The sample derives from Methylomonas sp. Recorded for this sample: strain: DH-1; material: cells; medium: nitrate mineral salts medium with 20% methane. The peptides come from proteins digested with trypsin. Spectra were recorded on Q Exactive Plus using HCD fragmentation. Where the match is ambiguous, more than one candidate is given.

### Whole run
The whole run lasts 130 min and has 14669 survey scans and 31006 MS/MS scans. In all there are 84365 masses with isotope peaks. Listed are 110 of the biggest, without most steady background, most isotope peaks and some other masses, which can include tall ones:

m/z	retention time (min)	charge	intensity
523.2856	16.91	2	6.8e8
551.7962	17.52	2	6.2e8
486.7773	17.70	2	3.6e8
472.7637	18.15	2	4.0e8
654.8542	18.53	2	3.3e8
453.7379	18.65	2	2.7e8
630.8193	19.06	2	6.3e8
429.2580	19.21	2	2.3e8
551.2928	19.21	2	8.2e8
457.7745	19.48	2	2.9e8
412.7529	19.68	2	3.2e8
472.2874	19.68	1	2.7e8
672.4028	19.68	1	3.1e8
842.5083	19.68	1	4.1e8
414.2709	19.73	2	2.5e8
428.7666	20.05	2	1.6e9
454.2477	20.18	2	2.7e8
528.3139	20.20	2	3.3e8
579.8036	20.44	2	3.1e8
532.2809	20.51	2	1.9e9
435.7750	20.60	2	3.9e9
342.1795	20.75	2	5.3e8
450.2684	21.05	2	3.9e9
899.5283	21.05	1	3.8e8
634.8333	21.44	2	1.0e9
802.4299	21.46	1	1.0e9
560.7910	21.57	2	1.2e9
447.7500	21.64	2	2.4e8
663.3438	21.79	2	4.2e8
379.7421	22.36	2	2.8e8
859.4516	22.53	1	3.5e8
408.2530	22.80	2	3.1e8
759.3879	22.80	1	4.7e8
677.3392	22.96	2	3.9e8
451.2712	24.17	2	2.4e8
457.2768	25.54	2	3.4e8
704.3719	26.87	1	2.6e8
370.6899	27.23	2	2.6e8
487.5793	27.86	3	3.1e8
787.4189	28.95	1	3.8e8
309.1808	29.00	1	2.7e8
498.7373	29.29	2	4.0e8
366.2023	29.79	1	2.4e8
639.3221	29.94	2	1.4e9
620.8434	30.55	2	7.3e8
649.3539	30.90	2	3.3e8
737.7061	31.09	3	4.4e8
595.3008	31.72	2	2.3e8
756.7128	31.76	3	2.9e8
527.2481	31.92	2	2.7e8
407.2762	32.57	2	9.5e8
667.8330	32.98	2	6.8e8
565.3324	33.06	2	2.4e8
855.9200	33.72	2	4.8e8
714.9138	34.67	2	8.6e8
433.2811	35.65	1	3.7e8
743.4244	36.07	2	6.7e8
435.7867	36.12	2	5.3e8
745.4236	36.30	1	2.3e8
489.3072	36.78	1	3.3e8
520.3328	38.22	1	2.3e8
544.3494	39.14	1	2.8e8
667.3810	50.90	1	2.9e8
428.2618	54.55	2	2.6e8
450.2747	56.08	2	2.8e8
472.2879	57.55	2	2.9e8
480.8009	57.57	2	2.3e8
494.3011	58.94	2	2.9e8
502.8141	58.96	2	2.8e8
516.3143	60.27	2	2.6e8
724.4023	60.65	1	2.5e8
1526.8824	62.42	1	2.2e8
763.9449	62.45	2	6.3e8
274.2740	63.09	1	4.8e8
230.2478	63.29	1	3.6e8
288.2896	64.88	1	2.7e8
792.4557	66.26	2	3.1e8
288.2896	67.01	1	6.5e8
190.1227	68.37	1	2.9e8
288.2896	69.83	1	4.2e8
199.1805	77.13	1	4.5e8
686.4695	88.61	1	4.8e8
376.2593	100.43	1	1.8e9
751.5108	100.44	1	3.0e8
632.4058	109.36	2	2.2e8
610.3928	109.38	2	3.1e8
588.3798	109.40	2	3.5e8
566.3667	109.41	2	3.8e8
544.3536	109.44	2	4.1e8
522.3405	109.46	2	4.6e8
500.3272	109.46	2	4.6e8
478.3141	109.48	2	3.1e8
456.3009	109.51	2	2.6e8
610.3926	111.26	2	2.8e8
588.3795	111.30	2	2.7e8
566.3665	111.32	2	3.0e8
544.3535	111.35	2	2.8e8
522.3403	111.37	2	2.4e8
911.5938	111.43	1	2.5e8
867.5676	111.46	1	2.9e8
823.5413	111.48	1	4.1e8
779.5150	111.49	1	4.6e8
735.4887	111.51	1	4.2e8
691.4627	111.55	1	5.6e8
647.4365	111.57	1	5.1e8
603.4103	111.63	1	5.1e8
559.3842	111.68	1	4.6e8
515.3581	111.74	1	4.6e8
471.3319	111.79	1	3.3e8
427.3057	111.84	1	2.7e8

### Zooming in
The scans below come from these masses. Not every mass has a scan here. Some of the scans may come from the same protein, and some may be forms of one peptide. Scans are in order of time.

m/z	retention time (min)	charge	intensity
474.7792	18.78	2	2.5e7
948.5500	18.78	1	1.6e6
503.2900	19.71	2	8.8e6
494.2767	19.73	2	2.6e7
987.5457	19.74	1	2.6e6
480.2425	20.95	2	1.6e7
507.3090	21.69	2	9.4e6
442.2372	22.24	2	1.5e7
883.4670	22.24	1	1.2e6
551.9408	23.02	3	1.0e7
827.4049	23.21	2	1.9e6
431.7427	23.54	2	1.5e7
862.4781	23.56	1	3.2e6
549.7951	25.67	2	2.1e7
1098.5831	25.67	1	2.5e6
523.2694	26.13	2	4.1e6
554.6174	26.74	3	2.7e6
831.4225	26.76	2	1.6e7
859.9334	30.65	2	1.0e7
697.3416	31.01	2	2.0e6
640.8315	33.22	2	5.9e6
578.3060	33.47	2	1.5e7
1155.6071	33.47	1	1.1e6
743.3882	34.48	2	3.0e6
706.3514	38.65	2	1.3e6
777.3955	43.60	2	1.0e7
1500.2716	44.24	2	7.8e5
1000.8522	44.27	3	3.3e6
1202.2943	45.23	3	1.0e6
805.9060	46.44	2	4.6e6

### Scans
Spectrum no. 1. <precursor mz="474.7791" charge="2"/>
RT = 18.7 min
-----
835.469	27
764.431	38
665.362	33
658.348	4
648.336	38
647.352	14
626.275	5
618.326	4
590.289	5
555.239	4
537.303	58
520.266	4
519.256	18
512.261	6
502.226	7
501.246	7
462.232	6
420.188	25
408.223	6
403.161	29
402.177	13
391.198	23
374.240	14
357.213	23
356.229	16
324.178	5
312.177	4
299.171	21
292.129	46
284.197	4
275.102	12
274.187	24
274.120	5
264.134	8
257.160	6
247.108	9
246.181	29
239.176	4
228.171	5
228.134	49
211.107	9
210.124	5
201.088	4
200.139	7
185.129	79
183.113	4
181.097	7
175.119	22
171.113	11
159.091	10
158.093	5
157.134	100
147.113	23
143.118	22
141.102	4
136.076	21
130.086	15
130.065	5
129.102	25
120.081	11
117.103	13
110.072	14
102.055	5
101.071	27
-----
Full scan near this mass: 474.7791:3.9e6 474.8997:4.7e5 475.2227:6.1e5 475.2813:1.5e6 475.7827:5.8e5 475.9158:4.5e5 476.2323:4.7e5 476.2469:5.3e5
Call: LAVQYQVK 99%
Protein: Protein HflK (A1507_02675, A0A177N360, Methylomonas koyamae)
Fragment annotation:
- 101.071: Q immonium
- 129.102: y1-H2O
- 130.086: y1-NH3
- 136.076: Y immonium
- 143.118: AV-CO internal
- 147.113: y1
- 157.134: a2
- 171.113: AV internal
- 185.129: b2
- 200.139: VQ-CO internal
- 228.134: VQ internal
- 228.171: y2-H2O
- 246.181: y2
- 264.134: QY-CO internal
- 284.197: b3
- 292.129: QY internal
- 299.171: AVQ internal
- 356.229: y3-H2O
- 357.213: y3-NH3
- 374.240: y3
- 391.198: VQY internal
- 420.188: QYQ internal
- 462.232: AVQY internal
- 519.256: VQYQ internal
- 537.303: y4
- 648.336: y5-NH3
- 665.362: y5
- 764.431: y6
- 835.469: y7

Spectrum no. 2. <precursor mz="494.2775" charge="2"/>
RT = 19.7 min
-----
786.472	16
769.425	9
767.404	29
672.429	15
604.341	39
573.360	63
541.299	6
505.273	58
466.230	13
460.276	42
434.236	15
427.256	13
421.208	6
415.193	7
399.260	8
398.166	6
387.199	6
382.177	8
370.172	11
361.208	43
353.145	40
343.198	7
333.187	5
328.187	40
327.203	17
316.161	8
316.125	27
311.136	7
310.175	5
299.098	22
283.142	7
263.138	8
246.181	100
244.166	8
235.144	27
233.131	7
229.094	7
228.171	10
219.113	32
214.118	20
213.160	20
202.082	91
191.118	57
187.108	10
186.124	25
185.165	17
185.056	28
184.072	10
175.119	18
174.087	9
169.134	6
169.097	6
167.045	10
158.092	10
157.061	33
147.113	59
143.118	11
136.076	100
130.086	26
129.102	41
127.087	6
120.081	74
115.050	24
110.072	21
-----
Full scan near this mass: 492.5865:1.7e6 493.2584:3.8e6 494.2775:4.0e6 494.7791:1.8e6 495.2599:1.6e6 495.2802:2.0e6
Call: SNNVLVDVK 99%
Protein: Protein HflK (A1507_02675, A0A177N360, Methylomonas koyamae)
Fragment annotation:
- 129.102: y1-H2O
- 130.086: y1-NH3
- 147.113: y1
- 174.087: a2
- 184.072: b2-H2O
- 185.056: b2-NH3
- 202.082: b2
- 228.171: y2-H2O
- 246.181: y2
- 299.098: b3-NH3
- 316.125: b3
- 327.203: NVL internal
- 328.187: LVD internal
- 343.198: y3-H2O
- 361.208: y3
- 387.199: a4
- 398.166: b4-NH3
- 415.193: b4
- 427.256: VLVD internal
- 460.276: y4
- 573.360: y5
- 672.429: y6
- 786.472: y7

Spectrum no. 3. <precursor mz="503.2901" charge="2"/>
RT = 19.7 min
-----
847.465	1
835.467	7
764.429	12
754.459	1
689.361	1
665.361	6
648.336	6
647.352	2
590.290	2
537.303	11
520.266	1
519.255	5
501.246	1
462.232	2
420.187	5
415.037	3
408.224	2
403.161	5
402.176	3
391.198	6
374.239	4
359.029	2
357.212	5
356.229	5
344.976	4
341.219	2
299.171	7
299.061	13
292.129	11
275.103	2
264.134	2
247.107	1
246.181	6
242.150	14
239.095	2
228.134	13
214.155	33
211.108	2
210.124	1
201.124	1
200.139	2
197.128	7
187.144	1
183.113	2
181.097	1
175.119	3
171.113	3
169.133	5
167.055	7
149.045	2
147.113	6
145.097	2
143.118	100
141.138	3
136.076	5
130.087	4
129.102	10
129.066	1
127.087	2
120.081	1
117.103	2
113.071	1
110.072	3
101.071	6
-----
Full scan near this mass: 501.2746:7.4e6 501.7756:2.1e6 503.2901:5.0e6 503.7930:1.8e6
Relative to scan 1, the neutral mass is about 57.02 Da heavier. Shared peaks include scan 1's y1, y2, y3, y4, y5, y6 and y7. Shifted by that mass: that scan's b2 to 242.150, b3 to 341.219.
Call: (cam)-LAVQYQVK 85%
Protein: Protein HflK (A1507_02675, A0A177N360, Methylomonas koyamae)
Fragment annotation:
- 101.071: Q immonium
- 129.102: y1-H2O
- 130.087: y1-NH3
- 136.076: Y immonium
- 143.118: a1
- 147.113: y1
- 171.113: b1
- 200.139: VQ-CO internal
- 214.155: a2
- 228.134: VQ internal
- 242.150: b2
- 246.181: y2
- 264.134: QY-CO internal
- 292.129: QY internal
- 299.171: AVQ internal
- 341.219: b3
- 356.229: y3-H2O
- 357.212: y3-NH3
- 374.239: y3
- 391.198: VQY internal
- 420.187: QYQ internal
- 462.232: AVQY internal
- 519.255: VQYQ internal
- 537.303: y4
- 648.336: y5-NH3
- 665.361: y5
- 764.429: y6
- 835.467: y7

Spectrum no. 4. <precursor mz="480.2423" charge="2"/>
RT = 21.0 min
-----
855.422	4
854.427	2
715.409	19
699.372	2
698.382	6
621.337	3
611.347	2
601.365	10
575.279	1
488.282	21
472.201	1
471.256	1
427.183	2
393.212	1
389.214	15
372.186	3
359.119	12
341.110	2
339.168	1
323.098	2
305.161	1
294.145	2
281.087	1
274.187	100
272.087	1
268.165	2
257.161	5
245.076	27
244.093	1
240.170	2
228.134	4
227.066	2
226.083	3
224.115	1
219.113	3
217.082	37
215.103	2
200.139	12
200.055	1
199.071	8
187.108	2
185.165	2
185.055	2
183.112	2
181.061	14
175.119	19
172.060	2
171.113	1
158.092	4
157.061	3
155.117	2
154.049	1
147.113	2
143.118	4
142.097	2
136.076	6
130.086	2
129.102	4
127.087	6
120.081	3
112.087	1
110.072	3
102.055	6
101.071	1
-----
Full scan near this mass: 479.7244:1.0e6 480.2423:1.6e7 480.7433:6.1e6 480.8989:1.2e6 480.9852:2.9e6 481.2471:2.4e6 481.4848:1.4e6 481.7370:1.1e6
Call: DENIVDVR 99%
Protein: Protein HflK (A1507_02675, A0A177N360, Methylomonas koyamae)
Fragment annotation:
- 102.055: E immonium
- 112.087: R-NH3 immonium
- 158.092: y1-NH3
- 175.119: y1
- 187.108: VD-CO internal
- 200.139: NI-CO internal
- 215.103: VD internal
- 217.082: a2
- 226.083: EN-H2O internal
- 227.066: b2-H2O
- 228.134: NI internal
- 244.093: EN internal
- 245.076: b2
- 257.161: y2-NH3
- 274.187: y2
- 341.110: b3-H2O
- 359.119: b3
- 372.186: y3-NH3
- 389.214: y3
- 471.256: y4-NH3
- 472.201: b4
- 488.282: y4
- 601.365: y5
- 698.382: y6-NH3
- 715.409: y6

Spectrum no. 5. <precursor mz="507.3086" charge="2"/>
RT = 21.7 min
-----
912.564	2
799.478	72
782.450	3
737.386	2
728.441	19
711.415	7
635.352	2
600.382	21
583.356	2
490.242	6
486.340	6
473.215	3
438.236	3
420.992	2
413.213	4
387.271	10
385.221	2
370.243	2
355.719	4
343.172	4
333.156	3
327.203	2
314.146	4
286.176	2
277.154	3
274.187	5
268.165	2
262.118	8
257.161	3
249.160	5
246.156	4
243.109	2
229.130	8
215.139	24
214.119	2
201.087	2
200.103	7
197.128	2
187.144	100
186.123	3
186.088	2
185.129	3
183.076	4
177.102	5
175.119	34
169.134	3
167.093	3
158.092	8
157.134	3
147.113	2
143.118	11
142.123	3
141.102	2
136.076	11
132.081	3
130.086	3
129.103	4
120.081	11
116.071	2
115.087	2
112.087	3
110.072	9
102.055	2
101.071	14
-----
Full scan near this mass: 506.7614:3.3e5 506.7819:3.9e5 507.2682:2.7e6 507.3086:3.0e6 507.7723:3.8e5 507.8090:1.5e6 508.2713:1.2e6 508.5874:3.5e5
Call: TLAQNVLVR 99%
Protein: Uncharacterized protein (A1356_20355, A0A291IIP5, Methylomonas koyamae)
Fragment annotation:
- 101.071: Q immonium
- 112.087: R-NH3 immonium
- 157.134: LA-CO internal
- 158.092: y1-NH3
- 175.119: y1
- 185.129: LA internal
- 186.123: NV-CO internal
- 187.144: a2
- 197.128: b2-H2O
- 200.103: AQ internal
- 214.119: NV internal
- 215.139: b2
- 243.109: QN internal
- 257.161: y2-NH3
- 268.165: b3-H2O
- 274.187: y2
- 286.176: b3
- 314.146: AQN internal
- 327.203: NVL internal
- 370.243: y3-NH3
- 387.271: y3
- 413.213: AQNV internal
- 486.340: y4
- 583.356: y5-NH3
- 600.382: y5
- 711.415: y6-NH3
- 728.441: y6
- 782.450: y7-NH3
- 799.478: y7
- 912.564: y8

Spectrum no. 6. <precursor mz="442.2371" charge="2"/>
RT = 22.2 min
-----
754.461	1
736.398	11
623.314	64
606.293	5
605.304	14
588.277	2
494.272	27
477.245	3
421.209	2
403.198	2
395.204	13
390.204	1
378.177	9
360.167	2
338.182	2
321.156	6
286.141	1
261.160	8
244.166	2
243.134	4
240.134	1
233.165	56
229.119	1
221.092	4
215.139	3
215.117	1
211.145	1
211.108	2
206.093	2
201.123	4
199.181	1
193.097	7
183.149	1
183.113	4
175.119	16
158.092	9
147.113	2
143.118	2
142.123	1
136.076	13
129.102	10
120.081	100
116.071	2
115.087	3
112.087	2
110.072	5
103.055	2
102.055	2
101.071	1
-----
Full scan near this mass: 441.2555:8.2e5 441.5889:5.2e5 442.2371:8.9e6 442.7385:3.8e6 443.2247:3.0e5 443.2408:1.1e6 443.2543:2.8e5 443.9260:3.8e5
Call: FIEVGYR 99%
Protein: Protein HflK (A1507_02675, A0A177N360, Methylomonas koyamae)
Fragment annotation:
- 102.055: E immonium
- 112.087: R-NH3 immonium
- 120.081: F immonium
- 136.076: Y immonium
- 158.092: y1-NH3
- 175.119: y1
- 193.097: GY-CO internal
- 201.123: EV-CO internal
- 211.108: EV-H2O internal
- 215.139: IE-CO internal
- 221.092: GY internal
- 229.119: EV internal
- 233.165: a2
- 243.134: IE internal
- 261.160: b2
- 286.141: EVG internal
- 321.156: y2-NH3
- 338.182: y2
- 378.177: y3-NH3
- 390.204: b3
- 395.204: y3
- 477.245: y4-NH3
- 494.272: y4
- 605.304: y5-H2O
- 606.293: y5-NH3
- 623.314: y5
- 736.398: y6

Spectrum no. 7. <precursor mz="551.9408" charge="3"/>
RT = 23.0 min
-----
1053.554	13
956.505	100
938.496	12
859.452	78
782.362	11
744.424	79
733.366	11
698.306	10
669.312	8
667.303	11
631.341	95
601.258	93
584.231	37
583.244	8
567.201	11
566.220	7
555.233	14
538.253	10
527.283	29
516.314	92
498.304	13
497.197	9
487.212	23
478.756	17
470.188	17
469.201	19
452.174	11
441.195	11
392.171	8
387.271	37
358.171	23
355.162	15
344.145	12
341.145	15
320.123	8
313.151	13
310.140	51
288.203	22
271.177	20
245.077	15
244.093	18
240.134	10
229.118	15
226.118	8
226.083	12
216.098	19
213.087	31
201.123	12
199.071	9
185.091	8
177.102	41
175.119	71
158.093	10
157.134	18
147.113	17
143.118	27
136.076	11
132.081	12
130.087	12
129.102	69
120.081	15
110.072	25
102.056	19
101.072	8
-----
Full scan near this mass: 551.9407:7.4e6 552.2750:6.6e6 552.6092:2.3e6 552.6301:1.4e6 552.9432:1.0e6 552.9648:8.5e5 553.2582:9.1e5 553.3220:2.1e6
Call: NEKDNPPDLDEVIR 99%
Protein: Protein HflK (A1507_02675, A0A177N360, Methylomonas koyamae)
Fragment annotation:
- 102.056: E immonium
- 158.093: y1-NH3
- 175.119: y1
- 185.091: PD-CO internal
- 201.123: DL-CO internal
- 213.087: PD internal
- 216.098: a2
- 226.083: b2-H2O
- 229.118: DL internal
- 244.093: b2
- 245.077: DE internal
- 271.177: y2-NH3
- 288.203: y2
- 310.140: PPD internal
- 341.145: b6-NH3^2+
- 344.145: DLD internal
- 355.162: b3-NH3
- 358.171: KDN internal
- 387.271: y3
- 441.195: PDLD internal
- 469.201: b4-H2O
- 470.188: b4-NH3
- 478.756: y8^2+
- 487.212: b4
- 498.304: y4-H2O
- 516.314: y4
- 527.283: y9^2+
- 538.253: PPDLD internal
- 583.244: b5-H2O
- 584.231: b5-NH3
- 601.258: b5
- 631.341: y5
- 669.312: PDLDEV internal
- 698.306: b6
- 744.424: y6
- 859.452: y7
- 938.496: y8-H2O
- 956.505: y8
- 1053.554: y9

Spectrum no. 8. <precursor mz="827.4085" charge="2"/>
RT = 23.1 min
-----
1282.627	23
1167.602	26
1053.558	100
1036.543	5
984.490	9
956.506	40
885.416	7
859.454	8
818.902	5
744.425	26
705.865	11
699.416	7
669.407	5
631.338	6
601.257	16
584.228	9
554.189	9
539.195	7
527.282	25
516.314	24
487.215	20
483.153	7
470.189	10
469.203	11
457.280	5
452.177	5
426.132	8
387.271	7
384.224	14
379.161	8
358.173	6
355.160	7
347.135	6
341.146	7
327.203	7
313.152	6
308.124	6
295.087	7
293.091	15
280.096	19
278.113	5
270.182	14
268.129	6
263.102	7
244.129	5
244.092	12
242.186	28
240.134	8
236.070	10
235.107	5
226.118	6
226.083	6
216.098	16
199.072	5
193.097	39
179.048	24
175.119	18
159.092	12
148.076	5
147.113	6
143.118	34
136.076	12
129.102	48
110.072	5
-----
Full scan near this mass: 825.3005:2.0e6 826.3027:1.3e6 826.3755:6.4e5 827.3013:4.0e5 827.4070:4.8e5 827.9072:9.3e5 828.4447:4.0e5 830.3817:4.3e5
Same neutral mass as scan 7, at another charge and at about the same time. Shared peaks include scan 7's y3, y4, y5, y6, y7, y8, y9 and y9^2+.
Call: NEKDNPPDLDEVIR 99%
Protein: Protein HflK (A1507_02675, A0A177N360, Methylomonas koyamae)
Fragment annotation:
- 175.119: y1
- 216.098: a2
- 226.083: b2-H2O
- 244.092: b2
- 244.129: KD internal
- 355.160: b3-NH3
- 358.173: KDN internal
- 387.271: y3
- 469.203: b4-H2O
- 470.189: b4-NH3
- 487.215: b4
- 516.314: y4
- 527.282: y9^2+
- 584.228: b5-NH3
- 601.257: b5
- 631.338: y5
- 705.865: y12^2+
- 744.425: y6
- 818.902: precursor-NH3^2+
- 859.454: y7
- 956.506: y8
- 1053.558: y9
- 1167.602: y10
- 1282.627: y11

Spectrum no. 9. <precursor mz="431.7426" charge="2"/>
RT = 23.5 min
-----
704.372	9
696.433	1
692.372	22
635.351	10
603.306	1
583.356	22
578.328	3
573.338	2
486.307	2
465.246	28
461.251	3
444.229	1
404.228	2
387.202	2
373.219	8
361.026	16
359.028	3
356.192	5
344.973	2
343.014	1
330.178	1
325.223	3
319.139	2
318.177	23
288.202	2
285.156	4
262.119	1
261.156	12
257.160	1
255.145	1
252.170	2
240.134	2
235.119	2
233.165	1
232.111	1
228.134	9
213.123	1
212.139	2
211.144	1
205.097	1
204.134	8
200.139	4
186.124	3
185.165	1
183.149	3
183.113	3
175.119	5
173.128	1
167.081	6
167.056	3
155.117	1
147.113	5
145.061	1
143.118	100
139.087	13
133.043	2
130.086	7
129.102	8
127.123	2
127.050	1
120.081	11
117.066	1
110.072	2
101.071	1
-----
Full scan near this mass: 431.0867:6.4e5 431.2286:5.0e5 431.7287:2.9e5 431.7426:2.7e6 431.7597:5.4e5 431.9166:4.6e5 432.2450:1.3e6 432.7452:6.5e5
Call: (cam)-LGGIFGGGK 85%
Protein: Protein HflK (A1507_02675, A0A177N360, Methylomonas koyamae)
Fragment annotation:
- 120.081: F immonium
- 129.102: y1-H2O
- 130.086: y1-NH3
- 143.118: a1
- 147.113: y1
- 186.124: y2-H2O
- 200.139: a2
- 204.134: y2
- 205.097: FG internal
- 228.134: b2
- 257.160: a3
- 261.156: y3
- 262.119: FGG internal
- 285.156: b3
- 318.177: y4
- 319.139: FGGG internal
- 465.246: y5
- 578.328: y6
- 635.351: y7
- 692.372: y8

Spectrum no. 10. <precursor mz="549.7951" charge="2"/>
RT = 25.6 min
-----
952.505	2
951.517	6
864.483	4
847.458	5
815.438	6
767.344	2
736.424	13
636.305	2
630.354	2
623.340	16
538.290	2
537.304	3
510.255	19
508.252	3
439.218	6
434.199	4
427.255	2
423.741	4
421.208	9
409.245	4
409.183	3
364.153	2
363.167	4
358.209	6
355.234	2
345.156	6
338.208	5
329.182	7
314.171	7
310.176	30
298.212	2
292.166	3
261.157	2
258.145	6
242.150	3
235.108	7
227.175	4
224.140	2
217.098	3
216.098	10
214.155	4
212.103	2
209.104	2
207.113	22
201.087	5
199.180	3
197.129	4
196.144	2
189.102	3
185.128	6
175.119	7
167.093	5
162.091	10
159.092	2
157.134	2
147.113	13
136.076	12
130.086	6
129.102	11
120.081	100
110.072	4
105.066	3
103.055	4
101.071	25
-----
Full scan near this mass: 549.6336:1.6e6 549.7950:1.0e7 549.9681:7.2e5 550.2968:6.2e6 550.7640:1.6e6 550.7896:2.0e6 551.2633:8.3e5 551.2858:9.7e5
Call: FSQLLAEYK 99%
Protein: Protein HflK (A1507_02675, A0A177N360, Methylomonas koyamae)
Fragment annotation:
- 101.071: Q immonium
- 120.081: F immonium
- 129.102: y1-H2O
- 130.086: y1-NH3
- 136.076: Y immonium
- 147.113: y1
- 157.134: LA-CO internal
- 185.128: LA internal
- 199.180: LL-CO internal
- 201.087: AE internal
- 207.113: a2
- 214.155: QL-CO internal
- 216.098: SQ internal
- 217.098: b2-H2O
- 227.175: LL internal
- 235.108: b2
- 242.150: QL internal
- 292.166: y2-H2O
- 298.212: LLA internal
- 310.176: y2
- 314.171: LAE internal
- 329.182: SQL internal
- 345.156: b3-H2O
- 355.234: QLL internal
- 363.167: b3
- 364.153: AEY internal
- 421.208: y3-H2O
- 423.741: y7-H2O^2+
- 427.255: LLAE internal
- 439.218: y3
- 510.255: y4
- 623.340: y5
- 736.424: y6
- 847.458: y7-NH3
- 864.483: y7
- 951.517: y8

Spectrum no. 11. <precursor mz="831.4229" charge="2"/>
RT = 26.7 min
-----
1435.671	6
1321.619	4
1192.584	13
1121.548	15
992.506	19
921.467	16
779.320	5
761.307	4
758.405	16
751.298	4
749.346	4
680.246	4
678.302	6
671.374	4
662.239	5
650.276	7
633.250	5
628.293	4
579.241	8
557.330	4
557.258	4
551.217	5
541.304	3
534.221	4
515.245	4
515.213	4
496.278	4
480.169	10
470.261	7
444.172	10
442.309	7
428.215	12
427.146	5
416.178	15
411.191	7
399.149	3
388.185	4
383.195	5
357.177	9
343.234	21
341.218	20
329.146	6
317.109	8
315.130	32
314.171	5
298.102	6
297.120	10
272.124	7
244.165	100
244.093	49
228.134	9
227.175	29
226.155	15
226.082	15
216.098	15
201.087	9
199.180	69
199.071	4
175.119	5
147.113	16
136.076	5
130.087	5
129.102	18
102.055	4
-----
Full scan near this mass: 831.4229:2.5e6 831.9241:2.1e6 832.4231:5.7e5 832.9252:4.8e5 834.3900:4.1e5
Call: LINEAEAYSNDVVPK 99%
Protein: Protein HflK (A1507_02675, A0A177N360, Methylomonas koyamae)
Fragment annotation:
- 102.055: E immonium
- 129.102: y1-H2O
- 130.087: y1-NH3
- 136.076: Y immonium
- 147.113: y1
- 199.180: a2
- 201.087: EA internal
- 216.098: NE-CO internal
- 226.082: NE-H2O internal
- 226.155: y2-H2O
- 227.175: b2
- 228.134: IN internal
- 244.093: NE internal
- 244.165: y2
- 272.124: AEA internal
- 297.120: NEA-H2O internal
- 314.171: DVV internal
- 315.130: NEA internal
- 317.109: SND internal
- 329.146: NDV internal
- 341.218: b3
- 343.234: y3
- 357.177: INE internal
- 416.178: SNDV internal
- 428.215: INEA internal
- 444.172: NEAE internal
- 470.261: b4
- 480.169: YSND internal
- 541.304: b5
- 557.330: y5
- 671.374: y6
- 758.405: y7
- 921.467: y8
- 992.506: y9
- 1121.548: y10
- 1192.584: y11
- 1321.619: y12
- 1435.671: y13

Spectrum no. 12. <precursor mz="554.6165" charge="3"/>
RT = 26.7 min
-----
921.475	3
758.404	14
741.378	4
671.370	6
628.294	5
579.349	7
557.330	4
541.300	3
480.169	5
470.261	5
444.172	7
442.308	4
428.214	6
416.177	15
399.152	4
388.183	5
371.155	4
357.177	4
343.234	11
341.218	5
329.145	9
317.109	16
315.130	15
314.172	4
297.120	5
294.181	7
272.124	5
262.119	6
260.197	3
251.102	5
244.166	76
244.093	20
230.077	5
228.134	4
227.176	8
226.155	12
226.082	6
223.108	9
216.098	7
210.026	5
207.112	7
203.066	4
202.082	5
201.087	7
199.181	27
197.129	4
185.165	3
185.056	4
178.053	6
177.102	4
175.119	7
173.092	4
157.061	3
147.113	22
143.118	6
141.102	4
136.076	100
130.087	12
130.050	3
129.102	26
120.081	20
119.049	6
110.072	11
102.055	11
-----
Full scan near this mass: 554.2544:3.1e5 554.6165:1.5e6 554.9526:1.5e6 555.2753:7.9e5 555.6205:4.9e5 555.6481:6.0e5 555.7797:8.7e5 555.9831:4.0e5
Same neutral mass as scan 11, in a different charge state and at about the same time. The peaks in common include scan 11's b5, y1, y2, y3, y5, y6, y7 and y8.
Call: LINEAEAYSNDVVPK 99%
Protein: Protein HflK (A1507_02675, A0A177N360, Methylomonas koyamae)
Fragment annotation:
- 102.055: E immonium
- 129.102: y1-H2O
- 130.087: y1-NH3
- 136.076: Y immonium
- 147.113: y1
- 173.092: EA-CO internal
- 197.129: VP internal
- 199.181: a2
- 201.087: EA internal
- 202.082: SN internal
- 216.098: NE-CO internal
- 223.108: YS-CO internal
- 226.082: NE-H2O internal
- 226.155: y2-H2O
- 227.176: b2
- 228.134: IN internal
- 230.077: ND internal
- 244.093: NE internal
- 244.166: y2
- 251.102: YS internal
- 272.124: AEA internal
- 297.120: NEA-H2O internal
- 314.172: DVV internal
- 315.130: NEA internal
- 317.109: SND internal
- 329.145: NDV internal
- 341.218: b3
- 343.234: y3
- 357.177: INE internal
- 416.177: SNDV internal
- 428.214: INEA internal
- 444.172: NEAE internal
- 470.261: b4
- 480.169: YSND internal
- 541.300: b5
- 557.330: y5
- 671.370: y6
- 741.378: b7
- 758.404: y7
- 921.475: y8

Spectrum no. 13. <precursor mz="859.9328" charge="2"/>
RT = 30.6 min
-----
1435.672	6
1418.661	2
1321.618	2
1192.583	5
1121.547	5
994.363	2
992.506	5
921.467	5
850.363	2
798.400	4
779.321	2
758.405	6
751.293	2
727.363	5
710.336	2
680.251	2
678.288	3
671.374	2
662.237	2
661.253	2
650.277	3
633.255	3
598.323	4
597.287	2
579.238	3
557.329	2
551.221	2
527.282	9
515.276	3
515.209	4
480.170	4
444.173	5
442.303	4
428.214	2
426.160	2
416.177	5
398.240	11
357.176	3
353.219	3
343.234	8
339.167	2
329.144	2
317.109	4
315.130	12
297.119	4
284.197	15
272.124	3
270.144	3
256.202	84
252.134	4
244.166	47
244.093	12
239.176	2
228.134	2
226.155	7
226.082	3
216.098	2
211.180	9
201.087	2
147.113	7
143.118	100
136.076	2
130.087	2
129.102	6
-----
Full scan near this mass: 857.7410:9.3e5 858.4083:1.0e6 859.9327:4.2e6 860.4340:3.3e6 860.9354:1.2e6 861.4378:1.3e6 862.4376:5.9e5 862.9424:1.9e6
Compared with scan 11, the neutral mass is about 57.02 Da heavier. The peaks in common include scan 11's y6, y7, y8, y9, y10, y11, y12 and y13. Moved by the same mass: scan 11's b2 to 284.197, b3 to 398.240, b4 to 527.282, b5 to 598.323.
Call: (cam)-LINEAEAYSNDVVPK 70%
Protein: Protein HflK (A1507_02675, A0A177N360, Methylomonas koyamae), if the peptide is right
Fragment annotation:
- 129.102: y1-H2O
- 130.087: y1-NH3
- 136.076: Y immonium
- 143.118: a1
- 147.113: y1
- 201.087: EA internal
- 216.098: NE-CO internal
- 226.082: NE-H2O internal
- 226.155: y2-H2O
- 228.134: IN internal
- 244.093: NE internal
- 244.166: y2
- 256.202: a2
- 272.124: AEA internal
- 284.197: b2
- 297.119: NEA-H2O internal
- 315.130: NEA internal
- 317.109: SND internal
- 329.144: NDV internal
- 339.167: INE-H2O internal
- 343.234: y3
- 357.176: INE internal
- 398.240: b3
- 416.177: SNDV internal
- 428.214: INEA internal
- 442.303: y4
- 444.173: NEAE internal
- 480.170: YSND internal
- 527.282: b4
- 557.329: y5
- 598.323: b5
- 671.374: y6
- 710.336: b6-NH3
- 727.363: b6
- 758.405: y7
- 798.400: b7
- 921.467: y8
- 992.506: y9
- 1121.547: y10
- 1192.583: y11
- 1321.618: y12
- 1435.672: y13

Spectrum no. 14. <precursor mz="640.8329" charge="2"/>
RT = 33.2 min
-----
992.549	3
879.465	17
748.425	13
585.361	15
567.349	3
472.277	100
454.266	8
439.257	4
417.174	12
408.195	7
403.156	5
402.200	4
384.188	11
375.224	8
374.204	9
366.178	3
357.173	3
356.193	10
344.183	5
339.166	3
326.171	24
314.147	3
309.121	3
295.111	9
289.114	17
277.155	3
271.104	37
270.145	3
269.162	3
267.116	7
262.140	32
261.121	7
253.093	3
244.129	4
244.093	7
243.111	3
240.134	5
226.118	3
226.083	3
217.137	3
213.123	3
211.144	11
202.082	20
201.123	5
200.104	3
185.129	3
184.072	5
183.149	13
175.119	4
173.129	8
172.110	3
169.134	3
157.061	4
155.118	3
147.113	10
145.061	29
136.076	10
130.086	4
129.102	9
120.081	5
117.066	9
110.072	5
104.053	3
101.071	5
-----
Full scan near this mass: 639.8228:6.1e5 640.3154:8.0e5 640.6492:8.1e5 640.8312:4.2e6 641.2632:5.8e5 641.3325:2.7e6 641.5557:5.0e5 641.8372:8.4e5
Call: SGGSIMYLPLDK 99%
Protein: Protein HflK (A1507_02675, A0A177N360, Methylomonas koyamae)
Fragment annotation:
- 104.053: M immonium
- 117.066: a2
- 129.102: y1-H2O
- 130.086: y1-NH3
- 136.076: Y immonium
- 145.061: b2
- 147.113: y1
- 173.129: SI-CO internal
- 183.149: LP-CO internal
- 184.072: b3-H2O
- 201.123: SI internal
- 202.082: b3
- 211.144: LP internal
- 244.129: y2-H2O
- 261.121: a4
- 262.140: y2
- 267.116: MY-CO internal
- 271.104: b4-H2O
- 277.155: YL internal
- 289.114: b4
- 295.111: MY internal
- 326.171: PLD internal
- 374.204: a5
- 375.224: y3
- 384.188: b5-H2O
- 402.200: b5
- 408.195: IMY internal
- 439.257: LPLD internal
- 454.266: y4-H2O
- 472.277: y4
- 567.349: y5-H2O
- 585.361: y5
- 748.425: y6
- 879.465: y7
- 992.549: y8

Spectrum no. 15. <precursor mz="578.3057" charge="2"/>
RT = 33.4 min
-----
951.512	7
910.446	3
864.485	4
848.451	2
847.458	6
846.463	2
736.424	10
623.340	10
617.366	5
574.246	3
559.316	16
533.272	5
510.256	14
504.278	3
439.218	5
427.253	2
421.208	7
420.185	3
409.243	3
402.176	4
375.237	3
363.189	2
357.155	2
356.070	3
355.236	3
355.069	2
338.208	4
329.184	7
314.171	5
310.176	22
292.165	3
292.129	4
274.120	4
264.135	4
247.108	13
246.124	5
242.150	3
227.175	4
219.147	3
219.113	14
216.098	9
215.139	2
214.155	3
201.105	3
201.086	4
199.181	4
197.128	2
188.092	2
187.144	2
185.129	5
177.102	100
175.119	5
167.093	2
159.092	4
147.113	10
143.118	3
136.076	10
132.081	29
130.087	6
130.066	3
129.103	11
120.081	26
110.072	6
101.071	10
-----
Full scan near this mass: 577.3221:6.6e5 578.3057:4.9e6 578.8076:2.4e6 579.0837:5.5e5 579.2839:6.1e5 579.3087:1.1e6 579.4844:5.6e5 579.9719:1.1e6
Compared with scan 10, this peptide measures about 57.02 Da heavier. Recurring here: scan 10's y1, y2, y3, y4, y5, y6, y7 and y8. Shifted by that mass: that scan's b2 to 292.129, b3 to 420.185.
Call: (cam)-FSQLLAEYK 90%
Protein: Protein HflK (A1507_02675, A0A177N360, Methylomonas koyamae)
Fragment annotation:
- 101.071: Q immonium
- 120.081: F immonium
- 129.103: y1-H2O
- 130.087: y1-NH3
- 136.076: Y immonium
- 147.113: y1
- 177.102: a1
- 185.129: LA internal
- 199.181: LL-CO internal
- 201.086: AE internal
- 214.155: QL-CO internal
- 216.098: SQ internal
- 227.175: LL internal
- 242.150: QL internal
- 264.135: a2
- 274.120: b2-H2O
- 292.129: b2
- 292.165: y2-H2O
- 310.176: y2
- 314.171: LAE internal
- 329.184: SQL internal
- 355.236: QLL internal
- 402.176: b3-H2O
- 420.185: b3
- 421.208: y3-H2O
- 427.253: LLAE internal
- 439.218: y3
- 510.256: y4
- 533.272: b4
- 623.340: y5
- 736.424: y6
- 847.458: y7-NH3
- 864.485: y7
- 951.512: y8

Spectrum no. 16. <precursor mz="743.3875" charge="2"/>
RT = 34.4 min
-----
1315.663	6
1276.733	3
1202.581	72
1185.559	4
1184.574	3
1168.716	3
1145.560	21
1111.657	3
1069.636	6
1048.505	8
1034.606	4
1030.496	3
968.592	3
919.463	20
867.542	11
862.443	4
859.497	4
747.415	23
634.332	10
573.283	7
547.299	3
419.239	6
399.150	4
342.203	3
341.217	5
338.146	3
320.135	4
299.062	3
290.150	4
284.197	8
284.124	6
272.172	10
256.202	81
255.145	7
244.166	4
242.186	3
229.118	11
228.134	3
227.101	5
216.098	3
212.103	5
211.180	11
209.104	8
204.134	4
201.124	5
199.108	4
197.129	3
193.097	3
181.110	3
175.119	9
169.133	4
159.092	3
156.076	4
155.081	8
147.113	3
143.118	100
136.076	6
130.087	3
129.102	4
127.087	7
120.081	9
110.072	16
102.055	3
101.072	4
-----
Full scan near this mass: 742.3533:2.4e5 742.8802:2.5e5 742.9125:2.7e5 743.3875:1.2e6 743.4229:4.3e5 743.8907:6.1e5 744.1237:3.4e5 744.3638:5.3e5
Call: GLIGPEGDLSQFPR 99%
Protein: Uncharacterized protein (A1356_20355, A0A291IIP5, Methylomonas koyamae)
Fragment annotation:
- 101.072: Q immonium
- 102.055: E immonium
- 120.081: F immonium
- 127.087: GP-CO internal
- 143.118: a2
- 155.081: GP internal
- 175.119: y1
- 199.108: PE-CO internal
- 201.124: LS internal
- 216.098: SQ internal
- 227.101: PE internal
- 229.118: DL internal
- 255.145: y2-NH3
- 256.202: a3
- 272.172: y2
- 284.124: GPE internal
- 284.197: b3
- 341.217: b4
- 399.150: PEGD internal
- 419.239: y3
- 547.299: y4
- 573.283: y10^2+
- 634.332: y5
- 747.415: y6
- 862.443: y7
- 919.463: y8
- 1030.496: y9-H2O
- 1048.505: y9
- 1145.560: y10
- 1184.574: y11-H2O
- 1185.559: y11-NH3
- 1202.581: y11
- 1315.663: y12

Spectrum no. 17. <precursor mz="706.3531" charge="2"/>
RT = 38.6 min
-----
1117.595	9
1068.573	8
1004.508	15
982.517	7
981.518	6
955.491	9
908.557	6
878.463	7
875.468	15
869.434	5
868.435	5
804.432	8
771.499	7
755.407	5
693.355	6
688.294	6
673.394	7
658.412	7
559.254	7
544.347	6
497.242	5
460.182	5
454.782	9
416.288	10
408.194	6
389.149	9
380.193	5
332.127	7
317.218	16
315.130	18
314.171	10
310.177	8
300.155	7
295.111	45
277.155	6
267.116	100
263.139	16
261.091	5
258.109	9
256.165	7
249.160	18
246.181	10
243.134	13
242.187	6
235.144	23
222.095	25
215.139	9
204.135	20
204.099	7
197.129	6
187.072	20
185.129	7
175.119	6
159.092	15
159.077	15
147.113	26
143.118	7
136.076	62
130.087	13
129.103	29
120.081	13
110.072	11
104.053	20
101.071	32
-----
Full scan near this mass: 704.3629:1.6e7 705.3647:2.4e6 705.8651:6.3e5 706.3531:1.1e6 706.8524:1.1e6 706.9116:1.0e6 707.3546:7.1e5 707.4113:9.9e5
Call: MYIEAMEQVLGK 99%
Protein: Protein HflK (A1507_02675, A0A177N360, Methylomonas koyamae)
Fragment annotation:
- 101.071: Q immonium
- 104.053: M immonium
- 129.103: y1-H2O
- 130.087: y1-NH3
- 136.076: Y immonium
- 147.113: y1
- 204.135: y2
- 215.139: IE-CO internal
- 243.134: IE internal
- 249.160: YI-CO internal
- 258.109: EQ internal
- 261.091: ME internal
- 267.116: a2
- 277.155: YI internal
- 295.111: b2
- 314.171: IEA internal
- 317.218: y3
- 332.127: EAM internal
- 389.149: MEQ internal
- 408.194: b3
- 416.288: y4
- 544.347: y5
- 673.394: y6
- 804.432: y7
- 875.468: y8
- 1004.508: y9
- 1117.595: y10
Another precursor seems to contribute: YVLEHLAELVVK [z=2] - y2 246.181, b2 263.139, y6 658.412, b6 755.407, y7 771.499, y8 908.557, b8 955.491, b9 1068.573

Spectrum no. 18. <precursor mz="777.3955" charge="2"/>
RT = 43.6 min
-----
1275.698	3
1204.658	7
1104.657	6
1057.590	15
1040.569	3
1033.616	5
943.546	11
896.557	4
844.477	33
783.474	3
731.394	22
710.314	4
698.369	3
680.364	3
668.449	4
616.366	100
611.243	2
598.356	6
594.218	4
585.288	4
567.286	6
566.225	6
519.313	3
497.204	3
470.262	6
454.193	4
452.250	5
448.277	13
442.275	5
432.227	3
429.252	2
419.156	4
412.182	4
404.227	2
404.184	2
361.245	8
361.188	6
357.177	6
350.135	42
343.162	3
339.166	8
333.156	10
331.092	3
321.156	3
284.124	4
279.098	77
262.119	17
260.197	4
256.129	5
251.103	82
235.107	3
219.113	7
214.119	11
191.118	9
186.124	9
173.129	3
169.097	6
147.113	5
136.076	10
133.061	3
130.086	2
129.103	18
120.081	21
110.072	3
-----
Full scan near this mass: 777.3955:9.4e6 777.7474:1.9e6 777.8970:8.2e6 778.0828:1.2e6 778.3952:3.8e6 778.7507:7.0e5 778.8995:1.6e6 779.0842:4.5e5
Call: DYAFNVLDPASTLK 99%
Protein: Protein HflK (A1507_02675, A0A177N360, Methylomonas koyamae)
Fragment annotation:
- 120.081: F immonium
- 129.103: y1-H2O
- 130.086: y1-NH3
- 136.076: Y immonium
- 147.113: y1
- 169.097: PA internal
- 186.124: NV-CO internal
- 191.118: AF-CO internal
- 214.119: NV internal
- 219.113: AF internal
- 235.107: YA internal
- 251.103: a2
- 256.129: PAS internal
- 260.197: y2
- 262.119: FN internal
- 279.098: b2
- 284.124: DPA internal
- 333.156: AFN internal
- 350.135: b3
- 357.177: PAST internal
- 361.188: FNV internal
- 361.245: y3
- 432.227: AFNV internal
- 448.277: y4
- 470.262: PASTL internal
- 497.204: b4
- 519.313: y5
- 594.218: b5-NH3
- 598.356: y6-H2O
- 611.243: b5
- 616.366: y6
- 710.314: b6
- 731.394: y7
- 844.477: y8
- 943.546: y9
- 1040.569: y10-NH3
- 1057.590: y10
- 1204.658: y11
- 1275.698: y12

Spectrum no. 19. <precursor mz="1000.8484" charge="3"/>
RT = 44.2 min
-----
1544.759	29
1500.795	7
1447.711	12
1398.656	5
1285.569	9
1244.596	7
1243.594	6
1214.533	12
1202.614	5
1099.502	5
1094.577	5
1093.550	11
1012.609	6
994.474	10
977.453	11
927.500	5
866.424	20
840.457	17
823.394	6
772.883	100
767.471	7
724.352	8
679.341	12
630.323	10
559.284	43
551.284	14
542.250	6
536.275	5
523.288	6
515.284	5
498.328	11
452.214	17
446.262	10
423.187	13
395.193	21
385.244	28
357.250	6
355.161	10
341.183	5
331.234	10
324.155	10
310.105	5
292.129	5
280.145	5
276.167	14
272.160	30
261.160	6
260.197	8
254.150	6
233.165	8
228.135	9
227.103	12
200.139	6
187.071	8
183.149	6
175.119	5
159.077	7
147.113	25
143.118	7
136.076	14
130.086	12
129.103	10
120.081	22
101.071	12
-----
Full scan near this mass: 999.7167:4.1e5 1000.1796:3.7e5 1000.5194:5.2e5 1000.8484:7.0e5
Call: TGILITSVNLQDAQPPEQVQGSFEDAIK via the M+2 peak 50%; alternatively TGILITSVNLQ(deam)DAQPPEQVQGSFEDAIK via the M+1 peak 20%; alternatively TGILITSVNLQDAQ(deam)PPEQVQGSFEDAIK via the M+1 peak 20%; alternatively TGILITSVN(deam)LQDAQPPEQVQGSFEDAIK via the M+1 peak 10%
The extra dalton could be deamidation or an isotope peak.
Protein: Protein HflK (A1507_02675, A0A177N360, Methylomonas koyamae)
Fragment annotation (first sequence):
- 101.071: Q immonium
- 120.081: F immonium
- 129.103: y1-H2O
- 130.086: y1-NH3
- 147.113: y1
- 159.077: b2
- 187.071: DA internal
- 200.139: NL-CO internal
- 227.103: PE internal
- 228.135: NL internal
- 254.150: b3-H2O
- 260.197: y2
- 272.160: b3
- 292.129: GSF internal
- 324.155: PPE internal
- 331.234: y3
- 355.161: PEQ internal
- 357.250: a4
- 385.244: b4
- 446.262: y4
- 452.214: QPPE internal
- 498.328: b5
- 551.284: PPEQV internal
- 679.341: PPEQVQ internal
- 724.352: y13^2+
- 767.471: b8-H2O
- 772.883: y14^2+
- 866.424: y8
- 977.453: y9-NH3
- 1012.609: b10
- 1093.550: y10
- 1447.711: y13
- 1544.759: y14

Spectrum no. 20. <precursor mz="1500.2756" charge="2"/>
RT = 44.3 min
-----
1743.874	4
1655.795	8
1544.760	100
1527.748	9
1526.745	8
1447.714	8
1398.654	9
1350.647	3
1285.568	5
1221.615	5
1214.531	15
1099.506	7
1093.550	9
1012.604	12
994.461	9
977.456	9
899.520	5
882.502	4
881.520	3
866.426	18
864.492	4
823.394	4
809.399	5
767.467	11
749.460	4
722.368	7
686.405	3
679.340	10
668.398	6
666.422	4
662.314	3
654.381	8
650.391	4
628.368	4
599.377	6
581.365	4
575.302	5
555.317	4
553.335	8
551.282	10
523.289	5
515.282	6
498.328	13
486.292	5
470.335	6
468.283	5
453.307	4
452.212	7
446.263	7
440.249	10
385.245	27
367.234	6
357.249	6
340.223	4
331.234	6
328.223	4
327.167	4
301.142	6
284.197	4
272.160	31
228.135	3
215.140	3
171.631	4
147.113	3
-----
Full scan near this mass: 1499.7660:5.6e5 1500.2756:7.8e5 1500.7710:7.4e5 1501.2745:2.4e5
Call: TGILITSVNLQDAQPPEQVQGSFEDAIK via the M+1 peak 99%
Protein: Protein HflK (A1507_02675, A0A177N360, Methylomonas koyamae)
Fragment annotation:
- 147.113: y1
- 215.140: IT internal
- 228.135: NL internal
- 272.160: b3
- 284.197: GIL internal
- 328.223: LIT internal
- 331.234: y3
- 357.249: a4
- 367.234: b4-H2O
- 385.245: b4
- 446.263: y4
- 452.212: QPPE internal
- 470.335: a5
- 498.328: b5
- 551.282: PPEQV internal
- 575.302: y5
- 581.365: b6-H2O
- 599.377: b6
- 668.398: b7-H2O
- 679.340: PPEQVQ internal
- 686.405: b7
- 722.368: y6
- 767.467: b8-H2O
- 809.399: y7
- 866.426: y8
- 881.520: b9-H2O
- 882.502: b9-NH3
- 899.520: b9
- 977.456: y9-NH3
- 1012.604: b10
- 1093.550: y10
- 1221.615: y11
- 1350.647: y12
- 1447.714: y13
- 1526.745: y14-H2O
- 1527.748: y14-NH3
- 1544.760: y14
- 1655.795: y15-NH3
- 1743.874: y16

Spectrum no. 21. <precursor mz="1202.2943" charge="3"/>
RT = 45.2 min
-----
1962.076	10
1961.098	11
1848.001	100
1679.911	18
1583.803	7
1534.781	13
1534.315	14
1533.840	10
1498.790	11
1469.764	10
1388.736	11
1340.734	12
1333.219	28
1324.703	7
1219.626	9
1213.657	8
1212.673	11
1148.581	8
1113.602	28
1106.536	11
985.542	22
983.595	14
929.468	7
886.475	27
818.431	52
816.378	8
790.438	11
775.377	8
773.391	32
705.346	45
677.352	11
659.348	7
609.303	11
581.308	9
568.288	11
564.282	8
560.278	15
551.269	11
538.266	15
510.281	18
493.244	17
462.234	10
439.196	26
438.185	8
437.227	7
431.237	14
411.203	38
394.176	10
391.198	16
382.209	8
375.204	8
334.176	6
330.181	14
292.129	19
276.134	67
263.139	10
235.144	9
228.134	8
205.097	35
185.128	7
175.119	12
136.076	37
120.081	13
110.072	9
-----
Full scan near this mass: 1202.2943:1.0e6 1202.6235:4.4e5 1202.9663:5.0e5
Call: FGAYVATTQPGLNWHIPAPIEQVQVINVEQQR via the M+1 peak 55%; alternatively FGAYVATTQ(deam)PGLNWHIPAPIEQVQVINVEQQR 40%
The extra dalton could be deamidation or an isotope peak.
Protein: Protein HflK (A1507_02675, A0A177N360, Methylomonas koyamae)
Fragment annotation (first sequence):
- 110.072: H immonium
- 120.081: F immonium
- 136.076: Y immonium
- 175.119: y1
- 205.097: b2
- 228.134: LN internal
- 235.144: YV-CO internal
- 263.139: YV internal
- 276.134: b3
- 292.129: GAY internal
- 330.181: y5^2+
- 334.176: AYV internal
- 382.209: PGLN internal
- 391.198: GAYV internal
- 411.203: a4
- 431.237: y3
- 437.227: WHI internal
- 439.196: b4
- 538.266: b5
- 560.278: y4
- 568.288: PGLNW internal
- 581.308: a6
- 609.303: b6
- 659.348: y5
- 705.346: PGLNWH internal
- 773.391: y6
- 886.475: y7
- 985.542: y8
- 1113.602: y9
- 1212.673: y10
- 1324.703: y23-NH3^2+
- 1333.219: y23^2+
- 1340.734: y11
- 1388.736: y24-NH3^2+
- 1469.764: y12
- 1679.911: y14
- 1848.001: y16
- 1961.098: y17

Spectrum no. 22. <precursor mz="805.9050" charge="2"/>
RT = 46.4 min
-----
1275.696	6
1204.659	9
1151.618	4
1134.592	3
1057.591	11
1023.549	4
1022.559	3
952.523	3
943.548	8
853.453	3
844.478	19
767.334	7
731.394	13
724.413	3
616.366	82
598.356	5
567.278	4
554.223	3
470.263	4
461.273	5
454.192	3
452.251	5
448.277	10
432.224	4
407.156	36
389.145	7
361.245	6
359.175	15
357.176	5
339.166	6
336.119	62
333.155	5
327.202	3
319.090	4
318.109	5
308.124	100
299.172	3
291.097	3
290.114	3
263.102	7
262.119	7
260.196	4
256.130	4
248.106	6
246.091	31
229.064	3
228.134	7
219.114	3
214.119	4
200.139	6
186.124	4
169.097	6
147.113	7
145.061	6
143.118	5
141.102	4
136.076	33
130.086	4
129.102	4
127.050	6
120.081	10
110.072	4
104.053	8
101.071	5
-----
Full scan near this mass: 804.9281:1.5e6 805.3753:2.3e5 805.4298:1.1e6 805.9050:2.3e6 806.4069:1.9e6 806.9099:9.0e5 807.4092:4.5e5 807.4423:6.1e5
Relative to scan 18, this peptide measures about 57.02 Da heavier. The peaks in common include scan 18's y4, y6, y7, y8, y9, y10, y11 and y12. Shifted by that mass: that scan's b2 to 336.119, b3 to 407.156, b4 to 554.223, b6 to 767.334.
Call: (cam)-DYAFNVLDPASTLK 60%; alternatively D(cam)YAFNVLDPASTLK 10%
The fragments leave the site open.
Protein: Protein HflK (A1507_02675, A0A177N360, Methylomonas koyamae), if the peptide is right
Fragment annotation (first sequence):
- 120.081: F immonium
- 129.102: y1-H2O
- 130.086: y1-NH3
- 136.076: Y immonium
- 141.102: PA-CO internal
- 145.061: a1
- 147.113: y1
- 169.097: PA internal
- 186.124: NV-CO internal
- 214.119: NV internal
- 219.114: AF internal
- 256.130: PAS internal
- 260.196: y2
- 262.119: FN internal
- 308.124: a2
- 318.109: b2-H2O
- 327.202: NVL internal
- 333.155: AFN internal
- 336.119: b2
- 357.176: PAST internal
- 361.245: y3
- 389.145: b3-H2O
- 407.156: b3
- 432.224: AFNV internal
- 448.277: y4
- 470.263: PASTL internal
- 554.223: b4
- 598.356: y6-H2O
- 616.366: y6
- 731.394: y7
- 767.334: b6
- 844.478: y8
- 943.548: y9
- 1057.591: y10
- 1204.659: y11
- 1275.696: y12

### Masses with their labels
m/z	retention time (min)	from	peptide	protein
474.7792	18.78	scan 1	LAVQYQVK	Protein HflK (A0A177N360)
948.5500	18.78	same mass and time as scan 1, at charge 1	LAVQYQVK	Protein HflK (A0A177N360)
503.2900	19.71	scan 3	(cam)-LAVQYQVK	Protein HflK (A0A177N360)
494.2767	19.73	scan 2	SNNVLVDVK	Protein HflK (A0A177N360)
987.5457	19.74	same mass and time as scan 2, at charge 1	SNNVLVDVK	Protein HflK (A0A177N360)
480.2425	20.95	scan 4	DENIVDVR	Protein HflK (A0A177N360)
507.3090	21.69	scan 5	TLAQNVLVR	Uncharacterized protein (A0A291IIP5)
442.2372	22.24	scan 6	FIEVGYR	Protein HflK (A0A177N360)
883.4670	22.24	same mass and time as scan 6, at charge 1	FIEVGYR	Protein HflK (A0A177N360)
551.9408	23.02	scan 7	NEKDNPPDLDEVIR	Protein HflK (A0A177N360)
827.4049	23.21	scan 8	NEKDNPPDLDEVIR	Protein HflK (A0A177N360)
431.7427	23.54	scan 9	(cam)-LGGIFGGGK	Protein HflK (A0A177N360)
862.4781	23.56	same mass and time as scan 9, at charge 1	(cam)-LGGIFGGGK	Protein HflK (A0A177N360)
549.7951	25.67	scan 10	FSQLLAEYK	Protein HflK (A0A177N360)
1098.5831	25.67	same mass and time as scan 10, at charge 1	FSQLLAEYK	Protein HflK (A0A177N360)
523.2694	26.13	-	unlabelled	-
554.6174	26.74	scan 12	LINEAEAYSNDVVPK	Protein HflK (A0A177N360)
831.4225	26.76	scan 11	LINEAEAYSNDVVPK	Protein HflK (A0A177N360)
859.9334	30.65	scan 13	(cam)-LINEAEAYSNDVVPK (uncertain)	Protein HflK (A0A177N360), if the peptide is right
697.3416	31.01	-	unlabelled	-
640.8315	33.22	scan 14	SGGSIMYLPLDK	Protein HflK (A0A177N360)
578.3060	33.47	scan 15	(cam)-FSQLLAEYK	Protein HflK (A0A177N360)
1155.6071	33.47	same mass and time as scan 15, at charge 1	(cam)-FSQLLAEYK	Protein HflK (A0A177N360)
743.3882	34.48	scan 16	GLIGPEGDLSQFPR	Uncharacterized protein (A0A291IIP5)
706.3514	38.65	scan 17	MYIEAMEQVLGK	Protein HflK (A0A177N360)
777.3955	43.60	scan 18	DYAFNVLDPASTLK	Protein HflK (A0A177N360)
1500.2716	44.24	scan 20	TGILITSVNLQDAQPPEQVQGSFEDAIK via the M+1 peak	Protein HflK (A0A177N360)
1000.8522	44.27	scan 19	TGILITSVNLQDAQPPEQVQGSFEDAIK via the M+2 peak (uncertain)	Protein HflK (A0A177N360)
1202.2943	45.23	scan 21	FGAYVATTQPGLNWHIPAPIEQVQVINVEQQR via the M+1 peak (uncertain)	Protein HflK (A0A177N360)
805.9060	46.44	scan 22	(cam)-DYAFNVLDPASTLK (uncertain)	Protein HflK (A0A177N360), if the peptide is right

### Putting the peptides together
- Scans 1, 2, 3, 4, 6, 7, 8, 9, 10, 11, 12, 14, 15, 17, 18, 19, 20 and 21: 13 peptides of Protein HflK (A1507_02675, A0A177N360, Methylomonas koyamae). These scans cover residues 18-31, 37-45, 88-126, 146-161, 165-178, 222-249, 257-271, 301-309 and 319-351 of its 397 residues. Scans 13 and 22 may belong here too.
- Scans 5 and 16: 2 peptides of Uncharacterized protein (A1356_20355, A0A291IIP5, Methylomonas koyamae). These scans cover residues 25-38 and 55-63 of its 63 residues.